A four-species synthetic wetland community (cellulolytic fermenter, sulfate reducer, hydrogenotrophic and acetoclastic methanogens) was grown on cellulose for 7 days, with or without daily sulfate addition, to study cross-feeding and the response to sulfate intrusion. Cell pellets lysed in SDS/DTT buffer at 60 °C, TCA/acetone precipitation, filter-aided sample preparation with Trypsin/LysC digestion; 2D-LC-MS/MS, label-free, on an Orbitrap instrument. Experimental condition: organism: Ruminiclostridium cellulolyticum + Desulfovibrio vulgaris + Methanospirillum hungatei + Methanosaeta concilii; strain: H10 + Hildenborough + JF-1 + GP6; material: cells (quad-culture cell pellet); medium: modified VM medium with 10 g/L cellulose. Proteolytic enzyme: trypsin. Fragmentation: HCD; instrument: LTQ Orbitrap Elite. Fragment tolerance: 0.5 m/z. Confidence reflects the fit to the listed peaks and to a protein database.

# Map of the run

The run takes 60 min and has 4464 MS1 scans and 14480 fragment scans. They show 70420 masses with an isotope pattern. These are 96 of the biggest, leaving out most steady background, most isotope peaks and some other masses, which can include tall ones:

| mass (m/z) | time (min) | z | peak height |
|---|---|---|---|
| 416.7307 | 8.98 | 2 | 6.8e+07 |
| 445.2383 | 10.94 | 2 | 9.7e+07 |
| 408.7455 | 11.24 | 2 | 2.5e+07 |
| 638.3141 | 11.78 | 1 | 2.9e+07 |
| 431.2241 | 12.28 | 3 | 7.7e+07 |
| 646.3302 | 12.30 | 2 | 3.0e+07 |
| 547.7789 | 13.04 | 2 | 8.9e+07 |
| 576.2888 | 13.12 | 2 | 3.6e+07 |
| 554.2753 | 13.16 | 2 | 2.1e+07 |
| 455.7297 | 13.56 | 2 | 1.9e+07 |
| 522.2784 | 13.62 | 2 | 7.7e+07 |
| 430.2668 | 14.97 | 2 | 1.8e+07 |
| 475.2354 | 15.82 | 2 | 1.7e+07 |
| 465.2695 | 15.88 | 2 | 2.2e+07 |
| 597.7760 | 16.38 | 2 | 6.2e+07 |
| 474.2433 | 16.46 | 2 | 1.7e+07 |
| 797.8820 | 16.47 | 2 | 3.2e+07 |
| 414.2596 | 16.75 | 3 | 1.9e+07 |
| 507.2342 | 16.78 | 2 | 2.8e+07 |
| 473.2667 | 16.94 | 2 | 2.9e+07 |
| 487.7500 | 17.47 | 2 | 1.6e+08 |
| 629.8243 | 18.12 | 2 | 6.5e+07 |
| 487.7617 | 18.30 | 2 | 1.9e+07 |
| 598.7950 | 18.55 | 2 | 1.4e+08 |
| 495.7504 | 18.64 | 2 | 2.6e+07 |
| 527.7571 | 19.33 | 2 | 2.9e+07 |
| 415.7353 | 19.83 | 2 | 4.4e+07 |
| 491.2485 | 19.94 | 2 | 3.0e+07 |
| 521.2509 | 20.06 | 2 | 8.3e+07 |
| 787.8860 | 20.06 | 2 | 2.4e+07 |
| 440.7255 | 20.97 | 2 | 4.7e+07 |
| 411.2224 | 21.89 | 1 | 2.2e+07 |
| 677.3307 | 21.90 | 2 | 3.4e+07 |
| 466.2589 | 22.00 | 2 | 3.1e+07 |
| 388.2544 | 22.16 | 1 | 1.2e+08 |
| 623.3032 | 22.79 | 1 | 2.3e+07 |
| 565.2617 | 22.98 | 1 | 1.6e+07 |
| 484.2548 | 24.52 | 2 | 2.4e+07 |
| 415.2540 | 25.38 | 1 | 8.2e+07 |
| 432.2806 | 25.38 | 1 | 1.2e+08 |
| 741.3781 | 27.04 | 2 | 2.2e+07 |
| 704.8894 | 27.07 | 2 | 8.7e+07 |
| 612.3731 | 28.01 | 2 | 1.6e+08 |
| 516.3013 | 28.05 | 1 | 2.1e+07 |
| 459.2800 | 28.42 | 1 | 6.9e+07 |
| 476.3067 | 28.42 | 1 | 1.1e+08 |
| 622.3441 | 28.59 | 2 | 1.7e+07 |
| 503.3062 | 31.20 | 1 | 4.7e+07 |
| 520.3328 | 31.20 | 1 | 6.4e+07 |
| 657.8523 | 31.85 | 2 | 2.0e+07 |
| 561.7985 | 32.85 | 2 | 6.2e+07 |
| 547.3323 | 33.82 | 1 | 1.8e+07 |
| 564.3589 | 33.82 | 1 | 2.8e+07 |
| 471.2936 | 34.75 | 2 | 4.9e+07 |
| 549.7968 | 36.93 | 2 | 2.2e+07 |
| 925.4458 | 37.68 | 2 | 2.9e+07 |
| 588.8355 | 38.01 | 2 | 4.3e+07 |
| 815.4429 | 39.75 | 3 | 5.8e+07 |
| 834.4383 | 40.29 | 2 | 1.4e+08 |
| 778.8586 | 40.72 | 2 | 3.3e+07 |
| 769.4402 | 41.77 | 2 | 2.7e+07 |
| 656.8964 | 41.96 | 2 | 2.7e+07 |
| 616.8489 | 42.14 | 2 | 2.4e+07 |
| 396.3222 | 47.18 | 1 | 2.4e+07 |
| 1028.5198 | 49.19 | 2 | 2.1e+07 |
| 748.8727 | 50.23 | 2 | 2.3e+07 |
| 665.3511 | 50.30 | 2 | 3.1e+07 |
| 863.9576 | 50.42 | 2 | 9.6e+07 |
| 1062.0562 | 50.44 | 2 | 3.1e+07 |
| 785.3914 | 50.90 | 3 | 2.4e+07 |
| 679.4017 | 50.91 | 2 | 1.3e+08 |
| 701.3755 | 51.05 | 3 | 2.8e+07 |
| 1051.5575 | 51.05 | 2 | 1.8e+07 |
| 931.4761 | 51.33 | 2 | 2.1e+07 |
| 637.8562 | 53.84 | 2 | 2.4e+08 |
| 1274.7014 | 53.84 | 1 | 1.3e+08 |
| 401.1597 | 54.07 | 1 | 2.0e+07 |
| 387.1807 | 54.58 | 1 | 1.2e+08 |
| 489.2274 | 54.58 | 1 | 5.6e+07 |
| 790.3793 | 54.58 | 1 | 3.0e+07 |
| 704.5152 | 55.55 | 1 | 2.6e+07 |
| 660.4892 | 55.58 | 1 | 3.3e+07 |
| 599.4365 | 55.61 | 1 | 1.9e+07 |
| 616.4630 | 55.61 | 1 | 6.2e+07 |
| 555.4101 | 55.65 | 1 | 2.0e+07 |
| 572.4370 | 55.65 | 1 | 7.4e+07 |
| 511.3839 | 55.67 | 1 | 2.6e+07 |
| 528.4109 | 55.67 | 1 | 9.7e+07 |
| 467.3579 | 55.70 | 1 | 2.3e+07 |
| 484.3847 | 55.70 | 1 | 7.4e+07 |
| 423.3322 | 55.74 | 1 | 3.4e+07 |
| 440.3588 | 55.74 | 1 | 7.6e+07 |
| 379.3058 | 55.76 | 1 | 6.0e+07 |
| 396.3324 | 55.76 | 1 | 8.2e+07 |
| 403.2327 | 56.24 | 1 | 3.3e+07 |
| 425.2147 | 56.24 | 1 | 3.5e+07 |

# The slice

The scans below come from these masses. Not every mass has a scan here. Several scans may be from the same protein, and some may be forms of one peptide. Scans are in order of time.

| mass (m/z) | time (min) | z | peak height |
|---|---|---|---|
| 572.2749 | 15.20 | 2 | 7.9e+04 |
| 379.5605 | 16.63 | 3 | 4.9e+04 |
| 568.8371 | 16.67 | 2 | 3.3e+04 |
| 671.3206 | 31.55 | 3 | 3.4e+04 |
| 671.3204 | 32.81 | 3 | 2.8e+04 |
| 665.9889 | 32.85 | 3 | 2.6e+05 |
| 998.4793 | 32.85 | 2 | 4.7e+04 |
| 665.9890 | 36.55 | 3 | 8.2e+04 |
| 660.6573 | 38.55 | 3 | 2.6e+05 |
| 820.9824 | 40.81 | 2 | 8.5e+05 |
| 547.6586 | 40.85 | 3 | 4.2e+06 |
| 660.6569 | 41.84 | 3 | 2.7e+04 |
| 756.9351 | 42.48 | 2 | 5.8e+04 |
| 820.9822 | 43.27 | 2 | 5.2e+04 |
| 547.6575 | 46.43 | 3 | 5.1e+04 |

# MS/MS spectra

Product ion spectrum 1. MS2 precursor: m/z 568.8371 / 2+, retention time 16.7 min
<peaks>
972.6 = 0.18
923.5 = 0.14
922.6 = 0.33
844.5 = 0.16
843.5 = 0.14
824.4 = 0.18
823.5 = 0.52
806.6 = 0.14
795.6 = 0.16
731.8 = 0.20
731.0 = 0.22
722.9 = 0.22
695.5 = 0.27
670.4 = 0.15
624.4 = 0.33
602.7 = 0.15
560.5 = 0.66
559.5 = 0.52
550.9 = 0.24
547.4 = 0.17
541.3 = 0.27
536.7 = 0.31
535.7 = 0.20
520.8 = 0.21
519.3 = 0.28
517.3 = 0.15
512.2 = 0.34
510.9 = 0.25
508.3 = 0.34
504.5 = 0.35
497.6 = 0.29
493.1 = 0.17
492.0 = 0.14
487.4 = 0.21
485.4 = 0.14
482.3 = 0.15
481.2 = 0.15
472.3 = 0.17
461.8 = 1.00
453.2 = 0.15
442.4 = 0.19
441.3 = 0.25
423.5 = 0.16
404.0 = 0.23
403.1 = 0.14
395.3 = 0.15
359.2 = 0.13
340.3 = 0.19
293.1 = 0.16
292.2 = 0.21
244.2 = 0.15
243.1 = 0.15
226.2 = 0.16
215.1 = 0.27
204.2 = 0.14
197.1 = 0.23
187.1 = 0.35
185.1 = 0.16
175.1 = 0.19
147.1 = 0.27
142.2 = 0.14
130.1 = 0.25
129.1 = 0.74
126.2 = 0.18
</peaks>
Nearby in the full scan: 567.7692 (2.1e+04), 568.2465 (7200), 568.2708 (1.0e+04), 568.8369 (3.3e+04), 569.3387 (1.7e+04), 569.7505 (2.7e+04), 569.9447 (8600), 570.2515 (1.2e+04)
Identified fragments: 147.1: y(1) +K | 395.3: y(3) +FT | 624.4: y(5) +TK | 695.5: y(6) +A | 823.5: y(7) +Q | 922.6: y(8) +V | 461.8: y(8)²⁺ | 512.2: y(9)²⁺ +T | 215.1: b(2) +LT | 129.1: y(1)-H2O | 197.1: b(2)-H2O | 972.6: b(9)-H2O | 187.1: a(2) | 485.4: a(5) | 559.5: parent-H2O²⁺ | 824.4: y(7) M+1 | 923.5: y(8) M+1
Sequence: LTVQATKFTK (confident, 99%)
From: Large ribosomal subunit protein uL15 (rplO, B8I7Z8)

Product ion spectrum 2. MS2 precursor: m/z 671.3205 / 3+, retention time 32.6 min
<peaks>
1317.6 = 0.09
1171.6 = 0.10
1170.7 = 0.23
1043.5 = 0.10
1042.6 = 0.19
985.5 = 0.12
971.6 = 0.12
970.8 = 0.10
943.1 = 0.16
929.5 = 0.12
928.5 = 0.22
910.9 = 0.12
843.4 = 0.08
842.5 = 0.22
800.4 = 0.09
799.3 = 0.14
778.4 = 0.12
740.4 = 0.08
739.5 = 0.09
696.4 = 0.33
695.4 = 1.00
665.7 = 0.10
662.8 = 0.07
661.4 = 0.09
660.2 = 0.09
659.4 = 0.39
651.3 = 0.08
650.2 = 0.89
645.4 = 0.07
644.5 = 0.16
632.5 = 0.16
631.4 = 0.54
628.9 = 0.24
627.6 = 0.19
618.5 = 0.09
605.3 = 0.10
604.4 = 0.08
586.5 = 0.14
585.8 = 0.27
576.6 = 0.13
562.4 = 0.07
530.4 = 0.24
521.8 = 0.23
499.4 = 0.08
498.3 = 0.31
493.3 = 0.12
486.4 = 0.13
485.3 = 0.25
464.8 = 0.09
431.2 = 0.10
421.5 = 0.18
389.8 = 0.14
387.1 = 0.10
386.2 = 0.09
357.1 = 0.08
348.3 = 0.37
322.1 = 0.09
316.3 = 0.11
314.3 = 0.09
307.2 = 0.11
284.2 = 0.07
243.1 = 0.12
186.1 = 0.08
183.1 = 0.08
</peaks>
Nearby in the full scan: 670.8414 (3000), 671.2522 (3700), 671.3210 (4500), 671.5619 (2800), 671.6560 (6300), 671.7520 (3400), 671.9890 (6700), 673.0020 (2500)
Identified fragments: 322.1: y(2) +M(ox)R | 485.3: y(3) +Y | 695.4: y(5) +PL | 348.3: y(5)²⁺ | 842.5: y(6) +M(ox) | 628.9: y(17)³⁺ | 186.1: b(3) +AGG | 243.1: b(4) +G | 498.3: b(6) +VR | 799.3: b(9) +PGF | 928.5: b(10) +E | 464.8: b(10)²⁺ | 985.5: b(11) +G | 493.3: b(11)²⁺ | 1042.6: b(12) +G | 521.8: b(12)²⁺ | 1170.7: b(13) +Q | 585.8: b(13)²⁺ | 1317.6: b(14) +M(ox) | 659.4: b(14)²⁺ | 650.2: b(14)-H2O²⁺ | 314.3: a(5) | 665.7: parent-H2O³⁺ | 499.4: b(6) M+1 | 696.4: y(5) M+1 | 800.4: b(9) M+1 | 843.4: y(6) M+1 | 929.5: b(10) M+1 | 1043.5: b(12) M+1 | 1171.6: b(13) M+1
Sequence: AGGGVRPGFEGGQM(ox)PLYM(ox)R (confident, 99%)
From: Large ribosomal subunit protein uL15 (rplO, B8I7Z8)

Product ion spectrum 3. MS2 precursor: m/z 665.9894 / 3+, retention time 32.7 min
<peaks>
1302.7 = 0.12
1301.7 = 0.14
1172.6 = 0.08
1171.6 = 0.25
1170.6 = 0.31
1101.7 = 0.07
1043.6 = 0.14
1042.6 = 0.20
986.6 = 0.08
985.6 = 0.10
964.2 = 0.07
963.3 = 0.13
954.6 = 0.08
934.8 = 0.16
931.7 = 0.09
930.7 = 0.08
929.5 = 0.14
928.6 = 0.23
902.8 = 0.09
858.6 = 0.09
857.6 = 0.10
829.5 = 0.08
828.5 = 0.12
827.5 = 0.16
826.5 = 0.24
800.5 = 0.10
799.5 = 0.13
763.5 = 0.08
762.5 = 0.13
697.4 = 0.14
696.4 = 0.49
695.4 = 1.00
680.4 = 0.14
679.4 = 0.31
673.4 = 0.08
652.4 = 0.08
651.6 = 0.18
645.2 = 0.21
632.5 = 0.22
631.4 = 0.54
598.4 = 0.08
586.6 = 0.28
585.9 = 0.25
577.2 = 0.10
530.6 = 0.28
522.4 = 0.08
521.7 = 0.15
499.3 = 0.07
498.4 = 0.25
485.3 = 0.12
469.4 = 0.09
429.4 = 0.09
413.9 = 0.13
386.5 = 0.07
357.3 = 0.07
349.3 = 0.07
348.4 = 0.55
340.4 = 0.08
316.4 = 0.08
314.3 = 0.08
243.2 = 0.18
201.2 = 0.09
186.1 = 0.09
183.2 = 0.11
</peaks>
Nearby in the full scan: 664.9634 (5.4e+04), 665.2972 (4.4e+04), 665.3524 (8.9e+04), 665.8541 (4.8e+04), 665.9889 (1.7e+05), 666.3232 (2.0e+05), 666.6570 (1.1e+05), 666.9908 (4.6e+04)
Against scan 2, the neutral mass is about 15.99 Da lighter. Shared peaks include scan 2's b(11), b(12), b(12)²⁺, b(13), b(13)²⁺, y(3), y(5) and y(5)²⁺. Shifted by that mass, divided by the ion's charge: that scan's b(14) to 1301.7, b(14)²⁺ to 651.6, y(6) to 826.5.
Identified fragments: 485.3: y(3) +YM(ox)R | 598.4: y(4) +L | 695.4: y(5) +P | 348.4: y(5)²⁺ | 826.5: y(6) +M | 413.9: y(6)²⁺ | 954.6: y(7) +Q | 934.8: y(17)²⁺ | 963.3: y(18)²⁺ +G | 186.1: b(3) +AGG | 243.2: b(4) +G | 498.4: b(6) +VR | 799.5: b(9) +PGF | 928.6: b(10) +E | 985.6: b(11) +G | 1042.6: b(12) +G | 521.7: b(12)²⁺ | 1170.6: b(13) +Q | 585.9: b(13)²⁺ | 1301.7: b(14) +M | 651.6: b(14)²⁺ | 314.3: a(5) | 499.3: b(6) M+1 | 696.4: y(5) M+1 | 827.5: y(6) M+1 | 929.5: b(10) M+1 | 986.6: b(11) M+1 | 1043.6: b(12) M+1 | 1171.6: b(13) M+1 | 1302.7: b(14) M+1
Sequence: AGGGVRPGFEGGQMPLYM(ox)R (confident, 99%)
From: Large ribosomal subunit protein uL15 (rplO, B8I7Z8)

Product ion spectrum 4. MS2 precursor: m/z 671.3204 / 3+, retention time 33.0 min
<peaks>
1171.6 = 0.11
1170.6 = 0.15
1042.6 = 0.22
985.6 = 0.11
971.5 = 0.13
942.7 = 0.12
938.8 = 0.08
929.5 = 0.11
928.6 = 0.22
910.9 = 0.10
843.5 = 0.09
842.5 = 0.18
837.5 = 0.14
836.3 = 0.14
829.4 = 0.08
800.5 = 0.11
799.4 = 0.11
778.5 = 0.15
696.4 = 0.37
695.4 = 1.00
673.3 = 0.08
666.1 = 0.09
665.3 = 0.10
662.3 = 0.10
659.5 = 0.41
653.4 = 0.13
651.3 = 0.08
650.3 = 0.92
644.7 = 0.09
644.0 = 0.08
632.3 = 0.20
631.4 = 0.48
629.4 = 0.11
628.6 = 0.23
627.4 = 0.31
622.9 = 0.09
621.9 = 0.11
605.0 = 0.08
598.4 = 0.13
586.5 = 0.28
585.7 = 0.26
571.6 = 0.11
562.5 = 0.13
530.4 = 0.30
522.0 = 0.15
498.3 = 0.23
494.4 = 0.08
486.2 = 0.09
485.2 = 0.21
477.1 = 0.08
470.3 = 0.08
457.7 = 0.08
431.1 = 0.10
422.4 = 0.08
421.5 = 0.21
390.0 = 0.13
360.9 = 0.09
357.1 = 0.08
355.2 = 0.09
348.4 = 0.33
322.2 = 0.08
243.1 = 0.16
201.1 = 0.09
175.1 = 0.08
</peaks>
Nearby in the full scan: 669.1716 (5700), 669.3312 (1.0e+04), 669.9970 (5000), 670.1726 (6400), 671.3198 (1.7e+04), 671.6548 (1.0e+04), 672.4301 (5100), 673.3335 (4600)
Same precursor as scan 2 and at about the same time. The peaks in common include scan 2's b(12)²⁺, b(13), b(14)²⁺, y(2), y(3), y(5), y(5)²⁺ and y(6).
Identified fragments: 175.1: y(1) +R | 322.2: y(2) +M(ox) | 485.2: y(3) +Y | 598.4: y(4) +L | 695.4: y(5) +P | 348.4: y(5)²⁺ | 842.5: y(6) +M(ox) | 836.3: y(14)²⁺ | 942.7: y(17)²⁺ +GGV | 243.1: b(4) | 498.3: b(6) +VR | 799.4: b(9) +PGF | 928.6: b(10) +E | 985.6: b(11) +G | 1042.6: b(12) +G | 522.0: b(12)²⁺ | 1170.6: b(13) +Q | 659.5: b(14)²⁺ +M(ox) | 650.3: b(14)-H2O²⁺ | 470.3: a(6) | 486.2: y(3) M+1 | 696.4: y(5) M+1 | 843.5: y(6) M+1 | 929.5: b(10) M+1 | 1171.6: b(13) M+1
Sequence: AGGGVRPGFEGGQM(ox)PLYM(ox)R (confident, 99%)
From: Large ribosomal subunit protein uL15 (rplO, B8I7Z8)

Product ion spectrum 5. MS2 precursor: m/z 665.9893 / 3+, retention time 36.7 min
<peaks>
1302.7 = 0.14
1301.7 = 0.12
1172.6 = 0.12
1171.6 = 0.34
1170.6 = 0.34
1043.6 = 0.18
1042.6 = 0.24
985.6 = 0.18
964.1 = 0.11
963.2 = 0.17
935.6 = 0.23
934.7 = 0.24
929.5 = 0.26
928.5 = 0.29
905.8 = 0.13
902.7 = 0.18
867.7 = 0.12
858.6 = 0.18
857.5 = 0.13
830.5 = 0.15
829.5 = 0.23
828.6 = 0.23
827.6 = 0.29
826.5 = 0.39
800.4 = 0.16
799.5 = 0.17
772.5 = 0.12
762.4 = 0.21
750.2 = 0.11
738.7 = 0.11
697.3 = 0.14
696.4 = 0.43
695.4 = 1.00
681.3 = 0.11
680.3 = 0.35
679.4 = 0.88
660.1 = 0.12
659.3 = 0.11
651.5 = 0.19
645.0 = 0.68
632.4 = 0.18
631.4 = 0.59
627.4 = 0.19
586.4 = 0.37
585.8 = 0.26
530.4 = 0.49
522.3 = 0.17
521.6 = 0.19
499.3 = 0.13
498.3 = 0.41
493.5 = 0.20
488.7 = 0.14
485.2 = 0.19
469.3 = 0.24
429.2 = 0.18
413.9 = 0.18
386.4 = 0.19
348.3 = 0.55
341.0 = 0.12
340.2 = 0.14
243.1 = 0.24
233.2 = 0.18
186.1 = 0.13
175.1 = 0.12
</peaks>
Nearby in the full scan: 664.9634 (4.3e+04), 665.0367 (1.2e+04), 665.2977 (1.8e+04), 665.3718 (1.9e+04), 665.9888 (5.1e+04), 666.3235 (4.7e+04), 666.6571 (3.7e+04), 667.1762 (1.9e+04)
The same precursor as scan 3, but 4 min later. The peaks in common include scan 3's b(14)²⁺, y(3), y(5), y(5)²⁺, y(6), y(6)²⁺, y(17)²⁺ and y(18)²⁺.
Identified fragments: 175.1: y(1) +R | 485.2: y(3) +YM(ox) | 695.4: y(5) +PL | 348.3: y(5)²⁺ | 826.5: y(6) +M | 413.9: y(6)²⁺ | 750.2: y(13)²⁺ | 934.7: y(17)²⁺ | 963.2: y(18)²⁺ +G | 186.1: b(3) +AGG | 243.1: b(4) +G | 498.3: b(6) +VR | 799.5: b(9) +PGF | 928.5: b(10) +E | 985.6: b(11) +G | 493.5: b(11)²⁺ | 1042.6: b(12) +G | 1170.6: b(13) +Q | 585.8: b(13)²⁺ | 1301.7: b(14) +M | 651.5: b(14)²⁺ | 902.7: b(18)-H2O²⁺ | 660.1: parent-H2O³⁺ | 499.3: b(6) M+1 | 696.4: y(5) M+1 | 1043.6: b(12) M+1
Sequence: AGGGVRPGFEGGQMPLYM(ox)R (possible, 60%); AGGGVRPGFEGGQM(ox)PLYMR (unlikely, 35%)
Positional isomers that this scan does not fully resolve.
From: Large ribosomal subunit protein uL15 (rplO, B8I7Z8)

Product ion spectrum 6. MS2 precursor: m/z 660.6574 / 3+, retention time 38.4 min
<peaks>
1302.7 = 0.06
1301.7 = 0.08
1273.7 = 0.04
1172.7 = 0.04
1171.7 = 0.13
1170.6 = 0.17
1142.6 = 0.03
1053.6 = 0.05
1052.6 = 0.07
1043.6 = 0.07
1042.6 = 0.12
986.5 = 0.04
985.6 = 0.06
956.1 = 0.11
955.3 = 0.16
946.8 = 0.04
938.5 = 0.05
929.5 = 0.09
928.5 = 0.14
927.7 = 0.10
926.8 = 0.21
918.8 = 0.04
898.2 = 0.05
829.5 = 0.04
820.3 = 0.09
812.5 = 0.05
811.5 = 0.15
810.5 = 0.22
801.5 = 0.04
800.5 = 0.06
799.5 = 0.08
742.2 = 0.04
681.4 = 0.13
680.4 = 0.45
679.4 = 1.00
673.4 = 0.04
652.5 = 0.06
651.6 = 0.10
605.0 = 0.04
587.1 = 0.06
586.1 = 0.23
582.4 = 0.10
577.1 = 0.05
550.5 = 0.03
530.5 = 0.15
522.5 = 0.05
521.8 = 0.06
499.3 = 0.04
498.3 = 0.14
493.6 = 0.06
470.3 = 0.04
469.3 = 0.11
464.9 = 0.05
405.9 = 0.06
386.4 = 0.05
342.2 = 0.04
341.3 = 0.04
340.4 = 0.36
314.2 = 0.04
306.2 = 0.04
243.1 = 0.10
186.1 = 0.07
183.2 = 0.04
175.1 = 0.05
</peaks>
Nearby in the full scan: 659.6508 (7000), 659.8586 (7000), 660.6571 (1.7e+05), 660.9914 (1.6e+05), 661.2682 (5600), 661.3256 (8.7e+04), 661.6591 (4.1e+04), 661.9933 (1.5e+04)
Against scan 3, this peptide measures about 16.00 Da lighter. Shared peaks include that scan's b(10), b(11), b(12), b(12)²⁺, b(13), b(13)²⁺, b(14) and b(14)²⁺. Shifted by that mass, divided by the ion's charge: scan 3's y(3) to 469.3, y(4) to 582.4, y(5) to 679.4, y(5)²⁺ to 340.4, y(6) to 810.5.
Identified fragments: 175.1: y(1) +R | 306.2: y(2) +M | 469.3: y(3) +Y | 582.4: y(4) +L | 679.4: y(5) +P | 340.4: y(5)²⁺ | 810.5: y(6) +M | 405.9: y(6)²⁺ | 938.5: y(7) +Q | 1052.6: y(9) +GG | 820.3: y(14)²⁺ | 898.2: y(16)²⁺ +GV | 926.8: y(17)²⁺ +G | 955.3: y(18)²⁺ +G | 186.1: b(3) +AGG | 243.1: b(4) +G | 498.3: b(6) +VR | 652.5: b(8) +PG | 799.5: b(9) +F | 928.5: b(10) +E | 464.9: b(10)²⁺ | 985.6: b(11) +G | 493.6: b(11)²⁺ | 1042.6: b(12) +G | 521.8: b(12)²⁺ | 1170.6: b(13) +Q | 586.1: b(13)²⁺ | 1301.7: b(14) +M | 651.6: b(14)²⁺ | 314.2: a(5) | 499.3: b(6) M+1 | 680.4: y(5) M+1 | 929.5: b(10) M+1 | 986.5: b(11) M+1 | 1043.6: b(12) M+1 | 1053.6: y(9) M+1 | 1171.7: b(13) M+1 | 1302.7: b(14) M+1
Sequence: AGGGVRPGFEGGQMPLYMR (confident, 99%)
From: Large ribosomal subunit protein uL15 (rplO, B8I7Z8)

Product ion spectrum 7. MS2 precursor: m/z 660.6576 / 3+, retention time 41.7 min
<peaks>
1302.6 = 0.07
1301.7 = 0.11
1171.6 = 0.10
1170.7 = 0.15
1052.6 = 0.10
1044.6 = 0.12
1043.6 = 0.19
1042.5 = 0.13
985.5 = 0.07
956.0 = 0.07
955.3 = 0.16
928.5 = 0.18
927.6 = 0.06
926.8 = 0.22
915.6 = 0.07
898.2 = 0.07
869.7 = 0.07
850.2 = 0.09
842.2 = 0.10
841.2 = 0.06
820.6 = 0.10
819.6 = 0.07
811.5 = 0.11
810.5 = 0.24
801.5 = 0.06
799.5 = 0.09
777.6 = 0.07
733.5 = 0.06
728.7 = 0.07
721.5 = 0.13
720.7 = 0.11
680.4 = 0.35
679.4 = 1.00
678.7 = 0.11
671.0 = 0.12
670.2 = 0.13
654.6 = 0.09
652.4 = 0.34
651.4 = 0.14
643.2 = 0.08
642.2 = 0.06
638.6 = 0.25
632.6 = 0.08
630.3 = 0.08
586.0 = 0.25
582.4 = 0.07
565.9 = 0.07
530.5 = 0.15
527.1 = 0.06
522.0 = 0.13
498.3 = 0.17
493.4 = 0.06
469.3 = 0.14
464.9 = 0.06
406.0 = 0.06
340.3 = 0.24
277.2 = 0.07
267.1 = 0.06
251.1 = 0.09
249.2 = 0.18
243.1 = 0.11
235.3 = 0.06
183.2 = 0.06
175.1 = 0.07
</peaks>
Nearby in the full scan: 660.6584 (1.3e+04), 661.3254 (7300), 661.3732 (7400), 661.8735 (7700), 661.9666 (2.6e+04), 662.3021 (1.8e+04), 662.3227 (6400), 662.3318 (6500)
The same precursor as scan 6, but 3 min later. The peaks in common include that scan's y(5), y(5)²⁺, y(6), y(6)²⁺, y(9), y(16)²⁺, y(17)²⁺ and y(18)²⁺.
Identified fragments: 175.1: y(1) +R | 469.3: y(3) +YM | 235.3: y(3)²⁺ | 582.4: y(4) +L | 679.4: y(5) +P | 340.3: y(5)²⁺ | 810.5: y(6) +M | 406.0: y(6)²⁺ | 1052.6: y(9) +GGQ | 527.1: y(9)²⁺ | 869.7: y(15)²⁺ | 898.2: y(16)²⁺ +G | 926.8: y(17)²⁺ +G | 955.3: y(18)²⁺ +G | 243.1: b(4) | 498.3: b(6) +VR | 652.4: b(8) +PG | 799.5: b(9) +F | 928.5: b(10) +E | 464.9: b(10)²⁺ | 985.5: b(11) +G | 493.4: b(11)²⁺ | 1042.5: b(12) +G | 522.0: b(12)²⁺ | 1170.7: b(13) +Q | 586.0: b(13)²⁺ | 1301.7: b(14) +M | 651.4: b(14)²⁺ | 680.4: y(5) M+1 | 811.5: y(6) M+1 | 1171.6: b(13) M+1 | 1302.6: b(14) M+1
Sequence: AGGGVRPGFEGGQMPLYMR (confident, 99%)
From: Large ribosomal subunit protein uL15 (rplO, B8I7Z8)

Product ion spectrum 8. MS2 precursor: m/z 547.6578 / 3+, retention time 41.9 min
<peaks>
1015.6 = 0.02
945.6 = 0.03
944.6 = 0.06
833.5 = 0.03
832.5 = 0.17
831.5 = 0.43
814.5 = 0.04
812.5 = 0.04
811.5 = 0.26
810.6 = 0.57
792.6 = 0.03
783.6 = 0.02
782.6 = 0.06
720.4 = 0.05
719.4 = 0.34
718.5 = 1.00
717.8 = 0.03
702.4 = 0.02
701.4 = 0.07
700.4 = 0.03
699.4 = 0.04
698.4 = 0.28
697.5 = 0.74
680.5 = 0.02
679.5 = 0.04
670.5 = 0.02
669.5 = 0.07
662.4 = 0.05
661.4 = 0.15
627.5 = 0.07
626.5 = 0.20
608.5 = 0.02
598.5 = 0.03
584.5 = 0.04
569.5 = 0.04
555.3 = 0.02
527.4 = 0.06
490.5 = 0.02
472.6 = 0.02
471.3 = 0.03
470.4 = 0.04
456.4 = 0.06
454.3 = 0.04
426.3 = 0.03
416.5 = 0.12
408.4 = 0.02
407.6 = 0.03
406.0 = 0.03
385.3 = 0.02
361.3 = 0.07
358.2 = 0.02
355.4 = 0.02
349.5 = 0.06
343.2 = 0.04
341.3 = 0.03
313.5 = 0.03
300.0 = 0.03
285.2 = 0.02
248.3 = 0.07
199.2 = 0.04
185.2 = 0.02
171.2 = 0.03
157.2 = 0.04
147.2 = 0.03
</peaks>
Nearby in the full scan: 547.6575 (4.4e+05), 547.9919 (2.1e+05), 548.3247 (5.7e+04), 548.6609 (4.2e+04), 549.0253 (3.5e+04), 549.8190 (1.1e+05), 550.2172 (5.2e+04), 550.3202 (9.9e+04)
Identified fragments: 147.2: y(1) +K | 248.3: y(2) +T | 361.3: y(3) +L | 490.5: y(4) +E | 661.4: y(6) +NG | 718.5: y(7) +G | 831.5: y(8) +L | 416.5: y(8)²⁺ | 944.6: y(9) +I | 1015.6: y(10) +A | 355.4: b(3) +KII | 470.4: b(4) +D | 527.4: b(5) +G | 626.5: b(6) +V | 810.6: b(8) +AI | 406.0: b(8)²⁺ | 701.4: y(7)-NH3 | 608.5: b(6)-H2O | 679.5: b(7)-H2O | 792.6: b(8)-H2O | 697.5: b(7) or b(14)²⁺ | 627.5: b(6) M+1 | 662.4: y(6) M+1 | 702.4: y(7)-NH3 M+1 | 719.4: y(7) M+1 | 811.5: b(8) M+1 | 832.5: y(8) M+1 | 945.6: y(9) M+1
Sequence: KIIDGVAILGNGELTK (confident, 99%)
From: Large ribosomal subunit protein uL15 (rplO, B8I7Z8)

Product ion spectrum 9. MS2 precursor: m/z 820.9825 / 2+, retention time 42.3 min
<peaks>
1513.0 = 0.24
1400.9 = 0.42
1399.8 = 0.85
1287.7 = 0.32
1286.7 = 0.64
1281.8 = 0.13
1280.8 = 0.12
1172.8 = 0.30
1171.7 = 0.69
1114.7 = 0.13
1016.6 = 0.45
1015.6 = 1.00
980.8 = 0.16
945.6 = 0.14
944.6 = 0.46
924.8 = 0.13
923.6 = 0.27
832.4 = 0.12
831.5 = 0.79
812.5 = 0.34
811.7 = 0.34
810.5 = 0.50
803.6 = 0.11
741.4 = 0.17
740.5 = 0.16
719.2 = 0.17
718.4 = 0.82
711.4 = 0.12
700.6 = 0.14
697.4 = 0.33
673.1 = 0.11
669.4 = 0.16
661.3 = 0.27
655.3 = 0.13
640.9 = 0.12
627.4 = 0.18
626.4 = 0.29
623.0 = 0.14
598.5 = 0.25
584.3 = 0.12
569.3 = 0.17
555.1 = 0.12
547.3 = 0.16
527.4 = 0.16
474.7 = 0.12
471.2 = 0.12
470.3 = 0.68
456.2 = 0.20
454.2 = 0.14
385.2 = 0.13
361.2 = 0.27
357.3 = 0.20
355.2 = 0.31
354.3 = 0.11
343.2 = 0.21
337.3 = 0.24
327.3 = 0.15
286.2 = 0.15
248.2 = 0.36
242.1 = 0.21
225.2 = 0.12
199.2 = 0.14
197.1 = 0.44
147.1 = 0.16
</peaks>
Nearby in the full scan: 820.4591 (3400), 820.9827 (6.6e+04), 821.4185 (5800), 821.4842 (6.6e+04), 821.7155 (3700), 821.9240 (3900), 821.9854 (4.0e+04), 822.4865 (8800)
The same neutral mass as scan 8, in a different charge state and at about the same time. The peaks in common include scan 8's y(1), y(2), y(3), y(6), y(7), y(8), y(9) and y(10).
Identified fragments: 147.1: y(1) +K | 248.2: y(2) +T | 361.2: y(3) +L | 547.3: y(5) +GE | 661.3: y(6) +N | 718.4: y(7) +G | 831.5: y(8) +L | 944.6: y(9) +I | 1015.6: y(10) +A | 1114.7: y(11) +V | 1171.7: y(12) +G | 1286.7: y(13) +D | 1399.8: y(14) +I | 700.6: y(14)²⁺ | 1513.0: y(15) +I | 242.1: b(2) +KI | 355.2: b(3) +I | 470.3: b(4) +D | 527.4: b(5) +G | 626.4: b(6) +V | 697.4: b(7) +A | 810.5: b(8) +I | 923.6: b(9) +L | 980.8: b(10) +G | 1280.8: b(13) +NGE | 640.9: b(13)²⁺ | 343.2: y(3)-H2O | 225.2: b(2)-NH3 | 337.3: b(3)-H2O | 327.3: a(3) | 598.5: a(6) | 471.2: b(4) M+1 | 832.4: y(8) M+1 | 924.8: b(9) M+1 | 945.6: y(9) M+1 | 1016.6: y(10) M+1 | 1172.8: y(12) M+1 | 1287.7: y(13) M+1 | 1400.9: y(14) M+1
Sequence: KIIDGVAILGNGELTK (confident, 99%)
From: Large ribosomal subunit protein uL15 (rplO, B8I7Z8)

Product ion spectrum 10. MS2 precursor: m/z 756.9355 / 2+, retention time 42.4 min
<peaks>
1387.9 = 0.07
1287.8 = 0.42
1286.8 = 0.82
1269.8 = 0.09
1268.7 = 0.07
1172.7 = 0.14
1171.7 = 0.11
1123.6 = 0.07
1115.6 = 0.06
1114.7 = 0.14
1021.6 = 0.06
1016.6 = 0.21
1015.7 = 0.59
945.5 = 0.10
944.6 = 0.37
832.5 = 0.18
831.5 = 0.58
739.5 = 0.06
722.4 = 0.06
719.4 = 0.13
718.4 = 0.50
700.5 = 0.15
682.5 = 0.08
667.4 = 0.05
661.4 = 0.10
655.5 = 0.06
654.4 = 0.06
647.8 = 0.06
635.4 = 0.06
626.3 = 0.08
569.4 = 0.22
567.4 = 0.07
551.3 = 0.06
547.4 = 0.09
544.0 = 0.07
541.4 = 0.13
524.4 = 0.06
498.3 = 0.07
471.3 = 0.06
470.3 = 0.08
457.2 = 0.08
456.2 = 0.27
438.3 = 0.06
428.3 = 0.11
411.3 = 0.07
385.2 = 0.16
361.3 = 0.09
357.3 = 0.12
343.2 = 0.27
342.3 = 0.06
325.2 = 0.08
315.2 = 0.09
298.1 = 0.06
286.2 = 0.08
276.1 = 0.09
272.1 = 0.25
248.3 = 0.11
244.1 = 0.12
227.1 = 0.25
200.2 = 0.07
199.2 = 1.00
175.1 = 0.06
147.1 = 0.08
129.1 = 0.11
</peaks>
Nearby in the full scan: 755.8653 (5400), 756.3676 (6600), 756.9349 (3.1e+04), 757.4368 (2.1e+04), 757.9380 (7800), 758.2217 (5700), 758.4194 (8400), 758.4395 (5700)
Compared with scan 9, this peptide measures about 128.09 Da lighter. The peaks in common include scan 9's y(6), y(7), y(8), y(9), y(10), y(11), y(12) and y(13). Moved by the same mass: scan 9's b(3) to 227.1 (b(2) here), b(4) to 342.3 (b(3) here), b(6) to 498.3 (b(5) here), b(7) to 569.4 (b(6) here), b(8) to 682.5 (b(7) here).
Identified fragments: 147.1: y(1) +K | 248.3: y(2) +T | 361.3: y(3) +L | 547.4: y(5) +GE | 661.4: y(6) +N | 718.4: y(7) +G | 831.5: y(8) +L | 944.6: y(9) +I | 1015.7: y(10) +A | 1114.7: y(11) +V | 1171.7: y(12) +G | 1286.8: y(13) +D | 227.1: b(2) +II | 342.3: b(3) +D | 498.3: b(5) +GV | 569.4: b(6) +A | 682.5: b(7) +I | 129.1: y(1)-H2O | 1268.7: y(13)-H2O | 1269.8: y(13)-NH3 | 325.2: b(3)-NH3 | 551.3: b(6)-H2O | 199.2: a(2) | 470.3: a(5) | 541.4: a(6) | 654.4: a(7) | 700.5: y(14)²⁺ or y(7)-H2O | 719.4: y(7) M+1 | 832.5: y(8) M+1 | 945.5: y(9) M+1 | 1016.6: y(10) M+1 | 1115.6: y(11) M+1 | 1287.8: y(13) M+1
Sequence: IIDGVAILGNGELTK (confident, 99%)
From: Large ribosomal subunit protein uL15 (rplO, B8I7Z8)

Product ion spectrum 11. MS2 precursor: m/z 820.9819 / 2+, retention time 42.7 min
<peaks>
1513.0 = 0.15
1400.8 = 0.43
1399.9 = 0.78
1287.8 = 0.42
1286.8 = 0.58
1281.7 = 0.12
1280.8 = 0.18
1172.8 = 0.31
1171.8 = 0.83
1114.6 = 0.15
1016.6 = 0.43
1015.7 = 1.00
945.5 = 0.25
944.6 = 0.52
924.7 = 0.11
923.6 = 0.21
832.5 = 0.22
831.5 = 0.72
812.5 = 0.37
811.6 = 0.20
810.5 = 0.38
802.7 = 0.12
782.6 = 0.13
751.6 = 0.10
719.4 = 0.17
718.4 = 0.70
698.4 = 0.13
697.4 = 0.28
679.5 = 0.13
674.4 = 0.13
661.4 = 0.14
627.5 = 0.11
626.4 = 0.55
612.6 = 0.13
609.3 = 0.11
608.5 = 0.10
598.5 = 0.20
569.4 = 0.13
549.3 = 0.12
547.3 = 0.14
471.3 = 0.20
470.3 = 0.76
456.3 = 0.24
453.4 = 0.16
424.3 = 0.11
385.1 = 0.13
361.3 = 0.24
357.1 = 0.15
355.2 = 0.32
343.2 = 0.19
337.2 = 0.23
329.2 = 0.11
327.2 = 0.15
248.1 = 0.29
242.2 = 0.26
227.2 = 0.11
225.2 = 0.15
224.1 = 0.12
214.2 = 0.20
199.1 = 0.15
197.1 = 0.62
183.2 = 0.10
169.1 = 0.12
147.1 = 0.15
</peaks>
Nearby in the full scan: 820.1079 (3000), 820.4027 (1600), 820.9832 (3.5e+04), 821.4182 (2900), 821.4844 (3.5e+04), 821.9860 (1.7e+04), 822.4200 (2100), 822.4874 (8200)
Same precursor as scan 9 and at about the same time. The peaks in common include scan 9's y(8), y(9), y(10), y(11), y(12), y(13), y(14) and y(15).
Identified fragments: 147.1: y(1) +K | 248.1: y(2) +T | 361.3: y(3) +L | 547.3: y(5) +GE | 661.4: y(6) +N | 718.4: y(7) +G | 831.5: y(8) +L | 944.6: y(9) +I | 1015.7: y(10) +A | 1114.6: y(11) +V | 1171.8: y(12) +G | 1286.8: y(13) +D | 1399.9: y(14) +I | 1513.0: y(15) +I | 242.2: b(2) +KI | 355.2: b(3) +I | 470.3: b(4) +D | 626.4: b(6) +GV | 697.4: b(7) +A | 810.5: b(8) +I | 923.6: b(9) +L | 1280.8: b(13) | 343.2: y(3)-H2O | 225.2: b(2)-NH3 | 453.4: b(4)-NH3 | 608.5: b(6)-H2O | 679.5: b(7)-H2O | 214.2: a(2) | 327.2: a(3) | 598.5: a(6) | 812.5: parent-H2O²⁺ | 471.3: b(4) M+1 | 627.5: b(6) M+1 | 698.4: b(7) M+1 | 719.4: y(7) M+1 | 811.6: b(8) M+1 | 832.5: y(8) M+1 | 924.7: b(9) M+1 | 945.5: y(9) M+1 | 1016.6: y(10) M+1 | 1172.8: y(12) M+1 | 1281.7: b(13) M+1 | 1287.8: y(13) M+1 | 1400.8: y(14) M+1
Sequence: KIIDGVAILGNGELTK (confident, 99%)
From: Large ribosomal subunit protein uL15 (rplO, B8I7Z8)

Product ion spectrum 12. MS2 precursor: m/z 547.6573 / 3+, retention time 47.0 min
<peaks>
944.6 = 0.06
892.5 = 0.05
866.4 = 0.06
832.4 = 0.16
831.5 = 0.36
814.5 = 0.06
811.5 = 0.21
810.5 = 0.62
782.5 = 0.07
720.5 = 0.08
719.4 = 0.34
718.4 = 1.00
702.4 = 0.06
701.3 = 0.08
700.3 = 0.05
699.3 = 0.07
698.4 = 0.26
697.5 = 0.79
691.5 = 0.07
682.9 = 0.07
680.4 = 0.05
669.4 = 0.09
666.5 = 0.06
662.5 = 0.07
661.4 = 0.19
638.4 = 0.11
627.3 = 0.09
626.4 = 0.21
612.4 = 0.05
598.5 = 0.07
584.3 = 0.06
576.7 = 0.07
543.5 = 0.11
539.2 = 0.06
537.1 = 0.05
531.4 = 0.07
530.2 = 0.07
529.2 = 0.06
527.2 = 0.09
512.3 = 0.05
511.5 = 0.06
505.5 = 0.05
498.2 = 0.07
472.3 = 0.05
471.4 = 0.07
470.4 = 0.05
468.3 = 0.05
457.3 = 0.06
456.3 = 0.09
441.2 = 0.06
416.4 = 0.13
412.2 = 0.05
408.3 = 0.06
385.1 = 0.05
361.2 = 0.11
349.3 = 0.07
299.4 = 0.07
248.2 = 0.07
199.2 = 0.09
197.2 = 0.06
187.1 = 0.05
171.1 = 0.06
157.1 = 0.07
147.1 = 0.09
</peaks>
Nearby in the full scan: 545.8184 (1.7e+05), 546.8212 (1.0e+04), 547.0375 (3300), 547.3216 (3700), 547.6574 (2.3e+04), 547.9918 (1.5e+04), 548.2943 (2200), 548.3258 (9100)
Same neutral mass as scan 9, at another charge, but 5 min later. The peaks in common include scan 9's b(8), y(1), y(2), y(3), y(6), y(7), y(8) and y(9).
Identified fragments: 147.1: y(1) +K | 248.2: y(2) +T | 361.2: y(3) +L | 661.4: y(6) +NGE | 718.4: y(7) +G | 831.5: y(8) +L | 416.4: y(8)²⁺ | 944.6: y(9) +I | 470.4: b(4) | 626.4: b(6) +GV | 349.3: b(7)²⁺ +A | 810.5: b(8) +I | 669.4: a(7) | 697.5: b(14)²⁺ or b(7) | 627.3: b(6) M+1 | 662.5: y(6) M+1 | 719.4: y(7) M+1 | 811.5: b(8) M+1 | 832.4: y(8) M+1
Sequence: KIIDGVAILGNGELTK (confident, 99%)
From: Large ribosomal subunit protein uL15 (rplO, B8I7Z8)

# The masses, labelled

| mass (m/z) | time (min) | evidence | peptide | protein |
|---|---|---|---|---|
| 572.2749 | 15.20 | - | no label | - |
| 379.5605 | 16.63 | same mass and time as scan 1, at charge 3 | LTVQATKFTK | rplO |
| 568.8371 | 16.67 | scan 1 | LTVQATKFTK | rplO |
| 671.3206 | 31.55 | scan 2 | AGGGVRPGFEGGQM(ox)PLYM(ox)R | rplO |
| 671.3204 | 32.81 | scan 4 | AGGGVRPGFEGGQM(ox)PLYM(ox)R | rplO |
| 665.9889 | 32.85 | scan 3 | AGGGVRPGFEGGQMPLYM(ox)R | rplO |
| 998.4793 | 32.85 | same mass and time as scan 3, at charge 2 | AGGGVRPGFEGGQMPLYM(ox)R | rplO |
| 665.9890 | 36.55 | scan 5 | AGGGVRPGFEGGQMPLYM(ox)R (site uncertain) | rplO |
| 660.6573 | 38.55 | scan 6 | AGGGVRPGFEGGQMPLYMR | rplO |
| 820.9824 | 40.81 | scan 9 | KIIDGVAILGNGELTK | rplO |
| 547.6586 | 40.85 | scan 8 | KIIDGVAILGNGELTK | rplO |
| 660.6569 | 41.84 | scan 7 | AGGGVRPGFEGGQMPLYMR | rplO |
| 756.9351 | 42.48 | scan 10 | IIDGVAILGNGELTK | rplO |
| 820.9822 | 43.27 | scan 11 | KIIDGVAILGNGELTK | rplO |
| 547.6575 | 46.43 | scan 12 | KIIDGVAILGNGELTK | rplO |

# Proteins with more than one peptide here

- Scans 1, 2, 3, 4, 5, 6, 7, 8, 9, 10, 11 and 12: 4 peptides of Large ribosomal subunit protein uL15 (rplO, B8I7Z8). These scans cover residues 42-60, 105-120 and 122-131 of its 147 residues.